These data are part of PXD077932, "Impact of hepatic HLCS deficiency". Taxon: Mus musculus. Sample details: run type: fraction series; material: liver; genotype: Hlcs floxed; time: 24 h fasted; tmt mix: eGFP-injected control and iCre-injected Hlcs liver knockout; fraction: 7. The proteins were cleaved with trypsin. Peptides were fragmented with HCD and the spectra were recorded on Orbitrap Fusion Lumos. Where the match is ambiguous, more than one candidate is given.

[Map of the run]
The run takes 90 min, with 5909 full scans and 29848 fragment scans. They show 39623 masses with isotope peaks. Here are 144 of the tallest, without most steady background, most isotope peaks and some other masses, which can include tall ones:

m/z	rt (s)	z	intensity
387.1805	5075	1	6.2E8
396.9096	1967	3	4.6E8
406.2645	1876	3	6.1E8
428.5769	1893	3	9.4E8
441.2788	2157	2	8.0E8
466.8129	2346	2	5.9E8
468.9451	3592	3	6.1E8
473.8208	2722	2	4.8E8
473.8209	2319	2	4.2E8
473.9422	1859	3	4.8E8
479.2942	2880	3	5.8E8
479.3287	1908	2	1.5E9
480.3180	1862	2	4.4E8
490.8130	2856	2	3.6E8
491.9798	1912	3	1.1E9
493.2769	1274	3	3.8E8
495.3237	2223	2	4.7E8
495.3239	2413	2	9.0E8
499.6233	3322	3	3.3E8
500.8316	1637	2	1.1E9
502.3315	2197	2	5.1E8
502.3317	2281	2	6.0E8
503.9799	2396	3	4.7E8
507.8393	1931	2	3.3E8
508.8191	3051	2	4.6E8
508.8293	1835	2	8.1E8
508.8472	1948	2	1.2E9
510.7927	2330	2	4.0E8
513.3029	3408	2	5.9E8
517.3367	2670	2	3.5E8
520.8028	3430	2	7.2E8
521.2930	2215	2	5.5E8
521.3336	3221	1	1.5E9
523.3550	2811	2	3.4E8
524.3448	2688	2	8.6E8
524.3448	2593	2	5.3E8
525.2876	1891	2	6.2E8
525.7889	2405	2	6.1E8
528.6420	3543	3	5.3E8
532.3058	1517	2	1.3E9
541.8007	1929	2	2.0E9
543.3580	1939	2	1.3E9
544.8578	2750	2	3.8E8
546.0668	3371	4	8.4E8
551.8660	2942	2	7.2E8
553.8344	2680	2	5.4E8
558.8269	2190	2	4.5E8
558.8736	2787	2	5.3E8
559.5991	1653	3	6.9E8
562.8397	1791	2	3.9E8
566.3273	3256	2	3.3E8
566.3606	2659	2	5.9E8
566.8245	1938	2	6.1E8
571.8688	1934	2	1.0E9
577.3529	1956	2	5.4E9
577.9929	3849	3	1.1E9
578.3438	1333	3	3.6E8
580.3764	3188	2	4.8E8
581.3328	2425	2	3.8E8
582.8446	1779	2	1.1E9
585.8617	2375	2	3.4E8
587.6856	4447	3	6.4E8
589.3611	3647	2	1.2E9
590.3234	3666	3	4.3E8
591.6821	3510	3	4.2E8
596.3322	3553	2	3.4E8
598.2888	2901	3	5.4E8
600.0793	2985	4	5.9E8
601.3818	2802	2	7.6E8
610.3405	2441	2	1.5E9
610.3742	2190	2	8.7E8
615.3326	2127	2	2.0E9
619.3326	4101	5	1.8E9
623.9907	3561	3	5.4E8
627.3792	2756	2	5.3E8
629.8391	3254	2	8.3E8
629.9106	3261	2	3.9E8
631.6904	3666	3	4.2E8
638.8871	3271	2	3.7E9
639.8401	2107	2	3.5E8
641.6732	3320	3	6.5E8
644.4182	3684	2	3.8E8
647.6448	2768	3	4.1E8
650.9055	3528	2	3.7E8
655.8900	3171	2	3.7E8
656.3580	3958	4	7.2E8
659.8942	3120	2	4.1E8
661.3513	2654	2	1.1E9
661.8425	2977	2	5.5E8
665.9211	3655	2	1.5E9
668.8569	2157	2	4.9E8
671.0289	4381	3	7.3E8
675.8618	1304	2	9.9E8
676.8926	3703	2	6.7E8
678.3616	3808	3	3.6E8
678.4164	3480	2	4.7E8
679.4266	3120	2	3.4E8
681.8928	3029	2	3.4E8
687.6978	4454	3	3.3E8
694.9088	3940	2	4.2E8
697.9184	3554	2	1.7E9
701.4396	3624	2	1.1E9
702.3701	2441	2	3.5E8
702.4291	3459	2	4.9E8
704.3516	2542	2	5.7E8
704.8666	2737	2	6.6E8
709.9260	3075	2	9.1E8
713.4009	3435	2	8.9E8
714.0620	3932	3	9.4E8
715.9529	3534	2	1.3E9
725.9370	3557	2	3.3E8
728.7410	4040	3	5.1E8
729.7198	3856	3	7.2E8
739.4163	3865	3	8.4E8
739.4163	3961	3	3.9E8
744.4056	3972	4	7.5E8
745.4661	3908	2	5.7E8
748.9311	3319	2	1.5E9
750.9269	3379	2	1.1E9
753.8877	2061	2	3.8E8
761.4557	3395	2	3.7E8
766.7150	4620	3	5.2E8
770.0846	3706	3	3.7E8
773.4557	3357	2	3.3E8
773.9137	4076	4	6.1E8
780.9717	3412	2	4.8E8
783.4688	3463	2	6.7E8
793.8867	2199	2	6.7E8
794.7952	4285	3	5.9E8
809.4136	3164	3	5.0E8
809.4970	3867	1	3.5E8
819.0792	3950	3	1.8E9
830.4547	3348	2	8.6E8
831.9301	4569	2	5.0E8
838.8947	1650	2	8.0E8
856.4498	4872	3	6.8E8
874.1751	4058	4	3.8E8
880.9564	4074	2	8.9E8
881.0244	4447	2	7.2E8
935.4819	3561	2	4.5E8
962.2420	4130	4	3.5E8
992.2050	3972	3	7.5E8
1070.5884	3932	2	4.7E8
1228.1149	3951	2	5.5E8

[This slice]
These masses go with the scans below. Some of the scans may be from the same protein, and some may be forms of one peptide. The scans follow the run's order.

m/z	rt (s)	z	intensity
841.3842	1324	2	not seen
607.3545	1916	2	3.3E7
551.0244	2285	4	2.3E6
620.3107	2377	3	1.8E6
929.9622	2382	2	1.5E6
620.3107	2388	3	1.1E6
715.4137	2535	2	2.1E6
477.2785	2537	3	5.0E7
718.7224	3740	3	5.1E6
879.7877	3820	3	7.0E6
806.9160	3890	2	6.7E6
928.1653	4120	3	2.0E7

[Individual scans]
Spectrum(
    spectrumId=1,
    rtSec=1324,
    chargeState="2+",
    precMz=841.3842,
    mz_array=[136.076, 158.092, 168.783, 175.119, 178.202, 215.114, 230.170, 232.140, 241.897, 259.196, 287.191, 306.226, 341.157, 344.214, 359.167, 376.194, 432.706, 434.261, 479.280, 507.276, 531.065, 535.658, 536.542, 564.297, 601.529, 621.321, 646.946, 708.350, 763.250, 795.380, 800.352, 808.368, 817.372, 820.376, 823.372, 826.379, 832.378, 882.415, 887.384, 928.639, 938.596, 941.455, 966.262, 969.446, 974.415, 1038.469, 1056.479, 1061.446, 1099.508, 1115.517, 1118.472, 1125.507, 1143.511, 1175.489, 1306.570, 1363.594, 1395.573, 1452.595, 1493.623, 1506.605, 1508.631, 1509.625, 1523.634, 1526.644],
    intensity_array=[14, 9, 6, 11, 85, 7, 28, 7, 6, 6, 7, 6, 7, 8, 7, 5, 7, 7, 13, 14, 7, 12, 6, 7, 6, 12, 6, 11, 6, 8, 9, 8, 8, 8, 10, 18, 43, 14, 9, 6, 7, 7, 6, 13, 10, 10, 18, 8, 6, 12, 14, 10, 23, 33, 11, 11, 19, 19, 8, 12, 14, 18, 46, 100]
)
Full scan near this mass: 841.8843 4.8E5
Candidate: (tmt)-GGYGGSSSSSSYGSGR
Chance of being right: 0.99
Alternative assignments: n/a
Labelled peaks: precursor-H2O++ (832.378); y13+ (1175.489); cleaved tag (230.170); b11+ (1143.511); y15+ (1395.573); b10+ (1056.479); b8+ (882.415); y12+ (1118.472); Y immonium (136.076); b3+ (507.276); b9+ (969.446); a3+ (479.280); b5+ (621.321); a11+ (1115.517); y1+ (175.119); b12+ (1306.570); b6+ (708.350); b13+ (1363.594); b11-H2O+ (1125.507); y10+ (974.415); b10-H2O+ (1038.469); y8+ (800.352); y9+ (887.384); y1-NH3+ (158.092); b2+ (344.214); b7+ (795.380); y11+ (1061.446); y4-NH3+ (359.167); a9+ (941.455); b1+ (287.191); y2-NH3+ (215.114); y2+ (232.140); b4+ (564.297); a1+ (259.196); y4+ (376.194)

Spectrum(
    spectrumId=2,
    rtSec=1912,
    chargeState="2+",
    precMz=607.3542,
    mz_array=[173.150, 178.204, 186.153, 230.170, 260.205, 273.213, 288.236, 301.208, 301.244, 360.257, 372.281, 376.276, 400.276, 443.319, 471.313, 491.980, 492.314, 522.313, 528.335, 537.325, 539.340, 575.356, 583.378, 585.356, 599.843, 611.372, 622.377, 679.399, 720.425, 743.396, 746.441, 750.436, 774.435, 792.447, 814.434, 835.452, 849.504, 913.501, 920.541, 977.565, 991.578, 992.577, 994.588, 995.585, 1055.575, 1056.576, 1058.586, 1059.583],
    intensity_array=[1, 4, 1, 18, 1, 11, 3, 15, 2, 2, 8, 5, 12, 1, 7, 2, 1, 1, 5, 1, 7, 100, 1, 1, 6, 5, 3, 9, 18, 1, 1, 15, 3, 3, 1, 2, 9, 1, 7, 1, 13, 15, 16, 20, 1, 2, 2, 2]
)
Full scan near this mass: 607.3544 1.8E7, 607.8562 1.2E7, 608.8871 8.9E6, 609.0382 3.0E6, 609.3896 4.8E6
Candidate: (tmt)-AVAGM(ox)YK(tmt)
Chance of being right: 0.99
Alternative assignments: n/a
Labelled peaks: precursor-CH4SO++ (575.356); cleaved tag (230.170); y5-CH4SO+ (750.436); b1+ (301.208); b2+ (400.276); a1+ (273.213); y4-CH4SO+ (679.399); y6-CH4SO+ (849.504); a2+ (372.281); y2+ (539.340); b3+ (471.313); y1+ (376.276); b5-CH4SO+ (611.372); b4+ (528.335); y3-CH4SO+ (622.377); b6-CH4SO+ (774.435); y5+ (814.434); y4+ (743.396); a3+ (443.319); y6+ (913.501); y2-NH3+ (522.313)

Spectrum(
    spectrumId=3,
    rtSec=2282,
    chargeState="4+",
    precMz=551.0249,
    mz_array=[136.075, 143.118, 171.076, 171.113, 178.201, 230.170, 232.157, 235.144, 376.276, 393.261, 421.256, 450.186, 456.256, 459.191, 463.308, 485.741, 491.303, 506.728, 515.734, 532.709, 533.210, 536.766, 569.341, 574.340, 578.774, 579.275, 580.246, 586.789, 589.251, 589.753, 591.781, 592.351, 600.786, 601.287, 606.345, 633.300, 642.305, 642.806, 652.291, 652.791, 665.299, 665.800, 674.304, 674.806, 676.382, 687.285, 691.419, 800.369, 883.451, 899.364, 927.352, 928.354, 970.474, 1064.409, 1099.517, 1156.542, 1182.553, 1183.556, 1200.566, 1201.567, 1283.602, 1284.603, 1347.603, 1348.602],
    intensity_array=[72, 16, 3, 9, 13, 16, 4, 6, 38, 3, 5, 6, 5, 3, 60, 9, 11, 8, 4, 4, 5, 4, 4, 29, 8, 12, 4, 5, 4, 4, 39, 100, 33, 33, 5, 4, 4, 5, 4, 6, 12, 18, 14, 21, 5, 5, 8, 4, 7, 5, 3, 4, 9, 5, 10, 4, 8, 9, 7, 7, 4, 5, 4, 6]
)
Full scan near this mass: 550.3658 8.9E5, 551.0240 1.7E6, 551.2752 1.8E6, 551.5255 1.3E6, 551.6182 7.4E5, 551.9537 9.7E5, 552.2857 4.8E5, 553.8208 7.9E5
Candidate: AVIHYRDDETM(ox)YVESK(tmt)
Chance of being right: 0.99
Alternative assignments: n/a
Labelled peaks: y3+ (592.351); Y immonium (136.075); y2+ (463.308); b10-H2O++ (591.781); y1+ (376.276); b10++ M+1 (601.287); b10++ (600.786); y3-H2O+ (574.340); b11++ M+1 (674.806); b11-H2O++ M+1 (665.800); cleaved tag (230.170); a2+ (143.118); b11++ (674.304); b11-H2O++ (665.299); b9+ (1099.517); b2+ (171.113); b8++ (485.741); b10-H2O+ M+1 (1183.556); b8+ (970.474); y4+ (691.419); b10-H2O+ (1182.553); b10+ M+1 (1201.567); b10+ (1200.566); b11+ M+1 (1348.602); b11-CH4SO+ M+1 (1284.603); b4+ (421.256); y2++ (232.157); b11+ (1347.603); b11-CH4SO+ (1283.602); a4+ (393.261)

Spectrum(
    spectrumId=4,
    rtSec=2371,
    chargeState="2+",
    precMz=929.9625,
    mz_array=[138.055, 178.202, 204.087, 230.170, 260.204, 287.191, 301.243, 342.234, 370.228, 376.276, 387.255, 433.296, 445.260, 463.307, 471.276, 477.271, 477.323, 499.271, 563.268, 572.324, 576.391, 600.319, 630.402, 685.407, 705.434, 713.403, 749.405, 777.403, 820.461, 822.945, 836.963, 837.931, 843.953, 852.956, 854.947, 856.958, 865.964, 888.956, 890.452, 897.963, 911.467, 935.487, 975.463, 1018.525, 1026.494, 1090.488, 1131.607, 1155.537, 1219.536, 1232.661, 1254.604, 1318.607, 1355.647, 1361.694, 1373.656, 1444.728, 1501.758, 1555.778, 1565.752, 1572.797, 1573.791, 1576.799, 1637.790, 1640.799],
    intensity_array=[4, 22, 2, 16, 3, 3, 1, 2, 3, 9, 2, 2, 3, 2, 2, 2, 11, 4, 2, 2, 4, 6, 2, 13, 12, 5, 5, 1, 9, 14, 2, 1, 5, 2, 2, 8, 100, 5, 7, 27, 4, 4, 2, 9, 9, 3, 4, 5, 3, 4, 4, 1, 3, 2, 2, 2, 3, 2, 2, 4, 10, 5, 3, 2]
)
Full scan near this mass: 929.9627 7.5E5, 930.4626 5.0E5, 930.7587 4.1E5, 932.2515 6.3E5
Candidate: (tmt)-GM(ox)ETIM(ox)DDEVTK(tmt)
Chance of being right: 0.90
Alternative assignments: n/a
Labelled peaks: precursor-CH4SO++ (897.963); cleaved tag (230.170); y4+ (705.434); y2+ (477.323); y7-CH4SO+ (1018.525); y1+ (376.276); y5+ (820.461); b4-CH4SO+ (600.319); a5+ (749.405); b5-CH4SO+ (713.403); y8-CH4SO+ (1131.607); y6+ (935.487); y9-CH4SO+ (1232.661); b3-CH4SO+ (499.271); y3+ (576.391); b9-CH4SO+ (1219.536); b1+ (287.191); b8-CH4SO+ (1090.488); b2-CH4SO+ (370.228); b7-CH4SO+ (975.463); y10-CH4SO+ (1361.694); b3+ (563.268); b5+ (777.403); b10-CH4SO+ (1318.607)

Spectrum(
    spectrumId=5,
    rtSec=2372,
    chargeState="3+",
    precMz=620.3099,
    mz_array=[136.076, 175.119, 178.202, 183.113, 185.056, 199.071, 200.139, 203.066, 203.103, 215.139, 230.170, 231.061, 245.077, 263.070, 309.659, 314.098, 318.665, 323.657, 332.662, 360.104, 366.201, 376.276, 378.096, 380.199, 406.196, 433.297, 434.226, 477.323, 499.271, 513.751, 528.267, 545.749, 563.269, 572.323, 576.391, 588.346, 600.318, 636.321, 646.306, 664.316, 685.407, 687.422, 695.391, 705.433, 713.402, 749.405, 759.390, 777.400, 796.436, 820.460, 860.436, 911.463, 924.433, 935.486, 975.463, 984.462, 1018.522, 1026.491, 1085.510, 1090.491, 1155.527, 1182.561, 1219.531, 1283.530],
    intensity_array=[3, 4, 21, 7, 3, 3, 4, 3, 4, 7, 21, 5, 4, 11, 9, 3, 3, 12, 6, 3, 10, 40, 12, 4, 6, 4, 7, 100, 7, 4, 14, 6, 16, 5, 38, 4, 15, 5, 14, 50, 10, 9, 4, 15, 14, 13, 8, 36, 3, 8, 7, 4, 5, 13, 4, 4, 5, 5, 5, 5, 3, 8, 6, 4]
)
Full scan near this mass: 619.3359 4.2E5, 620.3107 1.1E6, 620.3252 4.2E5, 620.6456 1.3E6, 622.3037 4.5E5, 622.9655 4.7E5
Same neutral mass as scan 4, at another charge and at about the same time. The peaks in common include that scan's b3+, b5+, y1+, y2+, y3+, y4+, y5+ and y6+.
Candidate: (tmt)-GM(ox)ETIM(ox)DDEVTK(tmt)
Chance of being right: 0.99
Alternative assignments: n/a
Labelled peaks: y2+ (477.323); b4+ (664.316); y1+ (376.276); y3+ (576.391); b5+ (777.400); cleaved tag (230.170); b3+ (563.269); y4+ (705.433); b4-CH4SO+ (600.318); b5-CH4SO+ (713.402); b4-H2O+ (646.306); a5+ (749.405); y6+ (935.486); int M(ox)DD (378.096); int M(ox)D (263.070); y4-H2O+ (687.422); b5-H2O+ (759.390); y5+ (820.460); b3-CH4SO+ (499.271); b2+ (434.226); int TI (215.139); b6-CH4SO+ (860.436); b9-CH4SO+ (1219.531); a4+ (636.321); int DD (231.061); y7-CH4SO+ (1018.522); b6+ (924.433); b8-CH4SO+ (1090.491); int DE (245.077); b7-CH4SO+ (975.463); b9+ (1283.530); int DD-CO (203.066); int DDE (360.104)

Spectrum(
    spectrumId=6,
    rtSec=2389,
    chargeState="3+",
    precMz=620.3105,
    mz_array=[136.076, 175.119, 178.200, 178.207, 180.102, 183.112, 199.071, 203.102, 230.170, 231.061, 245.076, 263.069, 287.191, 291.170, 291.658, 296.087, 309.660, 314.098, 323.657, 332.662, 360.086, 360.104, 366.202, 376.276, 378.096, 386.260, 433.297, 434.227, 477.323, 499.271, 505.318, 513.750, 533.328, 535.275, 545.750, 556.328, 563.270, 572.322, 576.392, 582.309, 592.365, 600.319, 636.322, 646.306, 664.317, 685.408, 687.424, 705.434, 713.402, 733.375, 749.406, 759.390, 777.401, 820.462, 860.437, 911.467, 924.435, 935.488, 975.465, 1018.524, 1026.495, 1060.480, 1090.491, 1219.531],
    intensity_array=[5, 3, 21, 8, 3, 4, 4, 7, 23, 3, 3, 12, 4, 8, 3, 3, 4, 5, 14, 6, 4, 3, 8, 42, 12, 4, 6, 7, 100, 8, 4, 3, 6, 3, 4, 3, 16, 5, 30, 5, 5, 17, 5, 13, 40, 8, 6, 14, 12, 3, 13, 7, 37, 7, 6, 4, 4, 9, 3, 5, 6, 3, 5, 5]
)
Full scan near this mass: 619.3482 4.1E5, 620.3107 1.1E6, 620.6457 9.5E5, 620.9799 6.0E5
Same neutral mass as scan 4, at another charge and at about the same time. Shared peaks include scan 4's b3+, b5+, y1+, y2+, y3+, y4+, y5+ and y6+.
Candidate: (tmt)-GM(ox)ETIM(ox)DDEVTK(tmt)
Chance of being right: 0.99
Alternative assignments: n/a
Labelled peaks: y2+ (477.323); y1+ (376.276); b4+ (664.317); b5+ (777.401); y3+ (576.392); cleaved tag (230.170); b4-CH4SO+ (600.319); b3+ (563.270); y4+ (705.434); b4-H2O+ (646.306); a5+ (749.406); int M(ox)D (263.069); b5-CH4SO+ (713.402); int M(ox)DD (378.096); y6+ (935.488); b3-CH4SO+ (499.271); y5+ (820.462); b5-H2O+ (759.390); b2+ (434.227); y4-H2O+ (687.424); b6-CH4SO+ (860.437); b9-CH4SO+ (1219.531); b8-CH4SO+ (1090.491); y7-CH4SO+ (1018.524); a4+ (636.322); b6+ (924.435); b1+ (287.191); a3+ (535.275); int DD (231.061); int DDE (360.104); b7-CH4SO+ (975.465); int DE (245.076)

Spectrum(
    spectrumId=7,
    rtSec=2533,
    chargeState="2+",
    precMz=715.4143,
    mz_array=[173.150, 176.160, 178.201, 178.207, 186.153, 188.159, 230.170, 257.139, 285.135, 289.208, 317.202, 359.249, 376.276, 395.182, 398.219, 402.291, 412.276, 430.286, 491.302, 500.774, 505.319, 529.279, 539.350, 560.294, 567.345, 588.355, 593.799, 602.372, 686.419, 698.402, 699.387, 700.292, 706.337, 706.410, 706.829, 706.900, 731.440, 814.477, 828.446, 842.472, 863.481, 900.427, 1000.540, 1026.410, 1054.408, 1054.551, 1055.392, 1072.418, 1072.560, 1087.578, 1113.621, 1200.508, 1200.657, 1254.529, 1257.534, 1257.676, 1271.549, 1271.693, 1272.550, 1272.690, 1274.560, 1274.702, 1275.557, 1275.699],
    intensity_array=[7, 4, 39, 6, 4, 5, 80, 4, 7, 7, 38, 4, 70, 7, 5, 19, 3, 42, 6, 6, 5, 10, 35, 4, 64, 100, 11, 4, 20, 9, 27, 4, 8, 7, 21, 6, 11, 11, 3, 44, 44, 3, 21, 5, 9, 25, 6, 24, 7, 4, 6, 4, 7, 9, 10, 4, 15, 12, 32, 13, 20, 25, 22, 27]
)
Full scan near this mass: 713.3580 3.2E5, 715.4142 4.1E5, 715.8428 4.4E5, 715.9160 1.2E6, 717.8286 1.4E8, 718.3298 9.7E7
Candidate: (tmt)-SLHFQPDK(tmt)
Chance of being right: 0.99
Alternative assignments: n/a
Labelled peaks: y3+ (588.355); cleaved tag (230.170); y1+ (376.276); b3+ (567.345); b5+ (842.472); y5+ (863.481); b2+ (430.286); b1+ (317.202); a3+ (539.350); y4-NH3+ (699.387); b7+ (1054.551); y6+ (1000.540); a2+ (402.291); a5+ (814.477); y4-H2O+ (698.402); int HF (285.135); precursor-H2O++ (706.410); a1+ (289.208); y7+ (1113.621); precursor-NH3++ (706.900); y6++ (500.774); y2+ (491.302); int LHF (398.219); y1-NH3+ (359.249); int HF-CO (257.139); b2-H2O+ (412.276)

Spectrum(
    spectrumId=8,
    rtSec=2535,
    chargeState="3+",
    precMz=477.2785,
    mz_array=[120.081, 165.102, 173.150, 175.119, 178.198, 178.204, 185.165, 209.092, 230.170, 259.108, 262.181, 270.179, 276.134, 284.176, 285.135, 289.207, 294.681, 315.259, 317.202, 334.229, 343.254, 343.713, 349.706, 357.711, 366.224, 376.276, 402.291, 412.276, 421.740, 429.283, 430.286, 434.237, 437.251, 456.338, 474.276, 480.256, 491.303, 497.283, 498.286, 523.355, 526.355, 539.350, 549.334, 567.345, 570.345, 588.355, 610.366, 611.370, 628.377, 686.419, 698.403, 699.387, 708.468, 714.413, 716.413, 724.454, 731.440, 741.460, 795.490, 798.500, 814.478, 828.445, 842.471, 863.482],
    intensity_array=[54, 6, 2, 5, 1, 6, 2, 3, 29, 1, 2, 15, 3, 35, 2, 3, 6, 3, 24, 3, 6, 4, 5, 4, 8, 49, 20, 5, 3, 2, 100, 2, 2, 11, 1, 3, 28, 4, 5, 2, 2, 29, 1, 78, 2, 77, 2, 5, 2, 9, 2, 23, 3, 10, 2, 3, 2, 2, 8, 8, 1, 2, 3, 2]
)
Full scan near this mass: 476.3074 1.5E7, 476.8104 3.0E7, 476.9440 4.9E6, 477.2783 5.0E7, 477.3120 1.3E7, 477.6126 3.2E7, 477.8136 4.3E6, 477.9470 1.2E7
The same neutral mass as scan 7, at another charge and at about the same time. Shared peaks include that scan's b1+, b2+, b3+, b5+, y1+, y2+, y3+ and y5+.
Candidate: (tmt)-SLHFQPDK(tmt)
Chance of being right: 0.99
Alternative assignments: n/a
Labelled peaks: b2+ (430.286); b3+ (567.345); y3+ (588.355); F immonium (120.081); y1+ (376.276); b3++ (284.176); cleaved tag (230.170); a3+ (539.350); y2+ (491.303); b1+ (317.202); y4-NH3+ (699.387); a2+ (402.291); b4+ (714.413); a4+ (686.419); y3++ (294.681); y4-H2O++ (349.706); b2-H2O+ (412.276); b4++ (357.711); a1+ (289.207); b5++ (421.740); int FQ (276.134); b5+ (842.471); y4-H2O+ (698.403); y4+ (716.413); int HF (285.135); y3-H2O+ (570.345); y5+ (863.482); a5+ (814.478); b3-H2O+ (549.334); y2-NH3+ (474.276)

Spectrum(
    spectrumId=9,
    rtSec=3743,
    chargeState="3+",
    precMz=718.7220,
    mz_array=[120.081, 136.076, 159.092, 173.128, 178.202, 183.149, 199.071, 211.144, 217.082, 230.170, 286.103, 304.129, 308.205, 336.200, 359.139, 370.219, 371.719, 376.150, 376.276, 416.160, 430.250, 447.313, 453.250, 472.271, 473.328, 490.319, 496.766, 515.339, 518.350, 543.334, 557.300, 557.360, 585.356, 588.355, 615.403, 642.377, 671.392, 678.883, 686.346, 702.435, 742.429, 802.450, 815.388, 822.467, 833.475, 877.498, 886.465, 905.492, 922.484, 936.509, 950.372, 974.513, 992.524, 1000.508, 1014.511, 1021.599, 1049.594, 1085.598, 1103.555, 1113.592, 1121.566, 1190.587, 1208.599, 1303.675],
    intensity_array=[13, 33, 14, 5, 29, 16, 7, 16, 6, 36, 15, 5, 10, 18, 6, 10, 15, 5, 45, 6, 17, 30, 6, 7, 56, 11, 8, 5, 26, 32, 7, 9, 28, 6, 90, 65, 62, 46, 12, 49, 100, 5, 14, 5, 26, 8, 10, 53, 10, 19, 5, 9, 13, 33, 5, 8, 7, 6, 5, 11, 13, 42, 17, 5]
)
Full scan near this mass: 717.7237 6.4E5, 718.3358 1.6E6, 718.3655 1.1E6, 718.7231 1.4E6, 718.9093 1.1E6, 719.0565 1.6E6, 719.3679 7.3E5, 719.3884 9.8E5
Candidate: (tmt)-EAIQAYSESLMSPAAK(tmt)
Chance of being right: 0.99
Alternative assignments: n/a
Labelled peaks: b5+ (742.429); y4+ (615.403); b4+ (671.392); b6+ (905.492); y5+ (702.435); y1+ (376.276); b9-H2O+ (1190.587); cleaved tag (230.170); Y immonium (136.076); b3+ (543.334); y2+ (447.313); y6+ (833.475); y3+ (518.350); b2+ (430.250); b9+ (1208.599); b8+ (1121.566); b7+ (992.524); y4++ (308.205); b7-H2O+ (974.513); a6+ (877.498); int SE-H2O (199.071); int SE (217.082); b10-H2O+ (1303.675); a3+ (515.339); b8-H2O+ (1103.555)

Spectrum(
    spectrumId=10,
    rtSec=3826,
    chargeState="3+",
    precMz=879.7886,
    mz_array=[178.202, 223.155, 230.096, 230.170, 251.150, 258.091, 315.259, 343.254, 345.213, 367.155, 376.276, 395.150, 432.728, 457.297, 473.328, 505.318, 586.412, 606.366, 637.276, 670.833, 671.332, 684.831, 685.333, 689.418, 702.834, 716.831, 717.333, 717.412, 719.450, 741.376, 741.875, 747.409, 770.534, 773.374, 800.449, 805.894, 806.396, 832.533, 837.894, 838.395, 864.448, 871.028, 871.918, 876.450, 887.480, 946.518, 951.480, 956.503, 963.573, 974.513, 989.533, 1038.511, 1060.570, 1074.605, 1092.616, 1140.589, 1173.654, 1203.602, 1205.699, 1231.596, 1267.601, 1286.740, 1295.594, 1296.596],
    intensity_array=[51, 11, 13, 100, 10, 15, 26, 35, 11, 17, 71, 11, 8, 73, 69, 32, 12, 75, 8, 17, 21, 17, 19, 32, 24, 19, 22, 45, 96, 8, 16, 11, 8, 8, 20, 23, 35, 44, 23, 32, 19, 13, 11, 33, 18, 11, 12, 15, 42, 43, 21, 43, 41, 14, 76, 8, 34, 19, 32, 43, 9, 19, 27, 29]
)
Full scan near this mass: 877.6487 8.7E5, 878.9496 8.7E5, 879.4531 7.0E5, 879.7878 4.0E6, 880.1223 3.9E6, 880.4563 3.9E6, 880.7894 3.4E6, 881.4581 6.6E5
Candidate: (tmt)-INPYM(ox)SSPC(cam)HIEMILTEK(tmt)
Chance of being right: 0.99
Alternative assignments: n/a
Labelled peaks: cleaved tag (230.170); y4+ (719.450); y7+ (1092.616); y3+ (606.366); b2+ (457.297); y1+ (376.276); b4+ (717.412); y5+ (832.533); b7+ (1038.511); b7-CH4SO+ (974.513); b9-CH4SO+ (1231.596); y6+ (963.573); b1+ (343.254); y2+ (505.318); a4+ (689.418); y8+ (1205.699); b12++ M+1 (838.395); b9+ M+1 (1296.596); b9+ (1295.594); a1+ (315.259); b12++ (837.894); b10++ M+1 (717.333); b5-CH4SO+ (800.449); b10++ (716.831); b5+ (864.448); b6-CH4SO+ (887.480); int PC(cam) (258.091); y7-H2O+ (1074.605); int PC(cam)-CO (230.096); b6+ (951.480); int PC(cam)H (395.150); int HI-CO (223.155); int HI (251.150); a9+ (1267.601); int PC(cam)HIE (637.276); b11++ (773.374)
Likely co-fragmented peptide: (tmt)-LTSSEEIALLPK(tmt), charge 2, m/z 880.03; its peaks: y2+ (473.328); y3+ (586.412); b5+ (747.409); y5+ (770.534); b6+ (876.450); b7+ (989.533); b8+ (1060.570); b9+ (1173.654); b10+ (1286.740)

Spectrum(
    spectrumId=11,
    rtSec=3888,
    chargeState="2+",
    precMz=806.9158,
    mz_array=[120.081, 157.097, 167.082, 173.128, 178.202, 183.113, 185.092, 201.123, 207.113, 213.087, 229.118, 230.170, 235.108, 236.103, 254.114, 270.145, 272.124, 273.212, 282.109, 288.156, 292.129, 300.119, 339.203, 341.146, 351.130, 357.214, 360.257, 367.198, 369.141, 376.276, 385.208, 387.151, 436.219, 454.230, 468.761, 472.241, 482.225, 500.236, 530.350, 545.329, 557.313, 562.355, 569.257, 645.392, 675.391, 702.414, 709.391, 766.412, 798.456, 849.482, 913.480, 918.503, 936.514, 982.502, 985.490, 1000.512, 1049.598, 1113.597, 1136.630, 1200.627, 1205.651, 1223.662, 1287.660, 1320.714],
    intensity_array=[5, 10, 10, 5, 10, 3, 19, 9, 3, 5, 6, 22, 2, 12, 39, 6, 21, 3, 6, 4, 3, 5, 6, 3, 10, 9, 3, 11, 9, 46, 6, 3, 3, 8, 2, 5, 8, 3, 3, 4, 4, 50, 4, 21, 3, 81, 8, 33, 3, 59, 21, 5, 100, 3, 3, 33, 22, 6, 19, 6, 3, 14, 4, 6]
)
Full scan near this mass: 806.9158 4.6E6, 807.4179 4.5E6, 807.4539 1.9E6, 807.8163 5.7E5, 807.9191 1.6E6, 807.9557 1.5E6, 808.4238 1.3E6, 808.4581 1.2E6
Candidate: IDPSSLSFGM(ox)WK(tmt)
Chance of being right: 0.99
Alternative assignments: n/a
Labelled peaks: y6-CH4SO+ (936.514); y4-CH4SO+ (702.414); y5-CH4SO+ (849.482); y2+ (562.355); y1+ (376.276); int PSS-H2O (254.114); y4+ (766.412); y6+ (1000.512); y7-CH4SO+ (1049.598); cleaved tag (230.170); y3-CH4SO+ (645.392); y5+ (913.480); int PSS (272.124); y8-CH4SO+ (1136.630); y9-CH4SO+ (1223.662); a2+ (201.123); b5-H2O+ (482.225); y3+ (709.391); y10-CH4SO+ (1320.714); int PSSL (385.208); y7+ (1113.597); int SSL-H2O (270.145); int DPS-H2O (282.109); y8+ (1200.627); b2+ (229.118); a5+ (472.241); int DPS (300.119); F immonium (120.081); y9+ (1287.660); y2-NH3+ (545.329); int SSL (288.156); b5+ (500.236); int SFG (292.129); y6-H2O+ (982.502); int DPSS (387.151)

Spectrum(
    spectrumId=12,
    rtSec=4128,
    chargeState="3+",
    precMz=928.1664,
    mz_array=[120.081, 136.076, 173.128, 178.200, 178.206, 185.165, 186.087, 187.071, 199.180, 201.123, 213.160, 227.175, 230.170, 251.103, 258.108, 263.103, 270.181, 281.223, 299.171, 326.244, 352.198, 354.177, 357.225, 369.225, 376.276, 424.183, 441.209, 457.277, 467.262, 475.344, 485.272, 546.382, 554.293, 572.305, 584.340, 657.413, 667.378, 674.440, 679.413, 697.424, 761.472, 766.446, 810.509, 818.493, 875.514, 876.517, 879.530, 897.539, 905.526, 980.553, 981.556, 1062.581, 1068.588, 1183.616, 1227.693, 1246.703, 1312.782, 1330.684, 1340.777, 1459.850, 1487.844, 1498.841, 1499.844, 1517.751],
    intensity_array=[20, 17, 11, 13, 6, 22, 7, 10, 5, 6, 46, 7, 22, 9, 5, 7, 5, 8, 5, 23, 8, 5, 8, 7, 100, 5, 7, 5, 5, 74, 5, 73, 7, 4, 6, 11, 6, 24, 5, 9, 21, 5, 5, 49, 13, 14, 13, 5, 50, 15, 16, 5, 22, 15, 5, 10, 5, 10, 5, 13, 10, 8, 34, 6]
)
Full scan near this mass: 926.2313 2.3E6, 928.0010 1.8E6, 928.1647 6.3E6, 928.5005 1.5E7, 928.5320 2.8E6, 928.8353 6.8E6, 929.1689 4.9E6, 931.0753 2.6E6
Candidate: unassigned

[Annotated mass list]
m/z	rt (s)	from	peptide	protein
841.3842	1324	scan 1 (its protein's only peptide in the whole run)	(tmt)-GGYGGSSSSSSYGSGR	Hnrnpa1 (rests on one peptide)
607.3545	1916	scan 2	(tmt)-AVAGM(ox)YK(tmt)	Prrc1
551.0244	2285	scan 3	AVIHYRDDETM(ox)YVESK(tmt)	Arpc2
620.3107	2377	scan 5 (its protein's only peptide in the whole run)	(tmt)-GM(ox)ETIM(ox)DDEVTK(tmt)	Gpat4 (rests on one peptide)
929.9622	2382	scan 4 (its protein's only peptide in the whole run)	(tmt)-GM(ox)ETIM(ox)DDEVTK(tmt)	Gpat4 (rests on one peptide)
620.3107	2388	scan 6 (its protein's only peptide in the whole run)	(tmt)-GM(ox)ETIM(ox)DDEVTK(tmt)	Gpat4 (rests on one peptide)
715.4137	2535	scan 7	(tmt)-SLHFQPDK(tmt)	Scarb1
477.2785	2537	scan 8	(tmt)-SLHFQPDK(tmt)	Scarb1
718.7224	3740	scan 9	(tmt)-EAIQAYSESLMSPAAK(tmt)	Scarb1
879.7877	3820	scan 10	(tmt)-INPYM(ox)SSPC(cam)HIEMILTEK(tmt)	Rpl17
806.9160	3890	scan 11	IDPSSLSFGM(ox)WK(tmt)	Scarb1
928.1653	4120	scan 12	unknown	-

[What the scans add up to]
- Scans 7, 8, 9 and 11: 3 peptides of Scavenger receptor class B member 1 (Scarb1, Q61009). These scans cover residues 46-57, 118-125 and 485-500 of its 509 residues.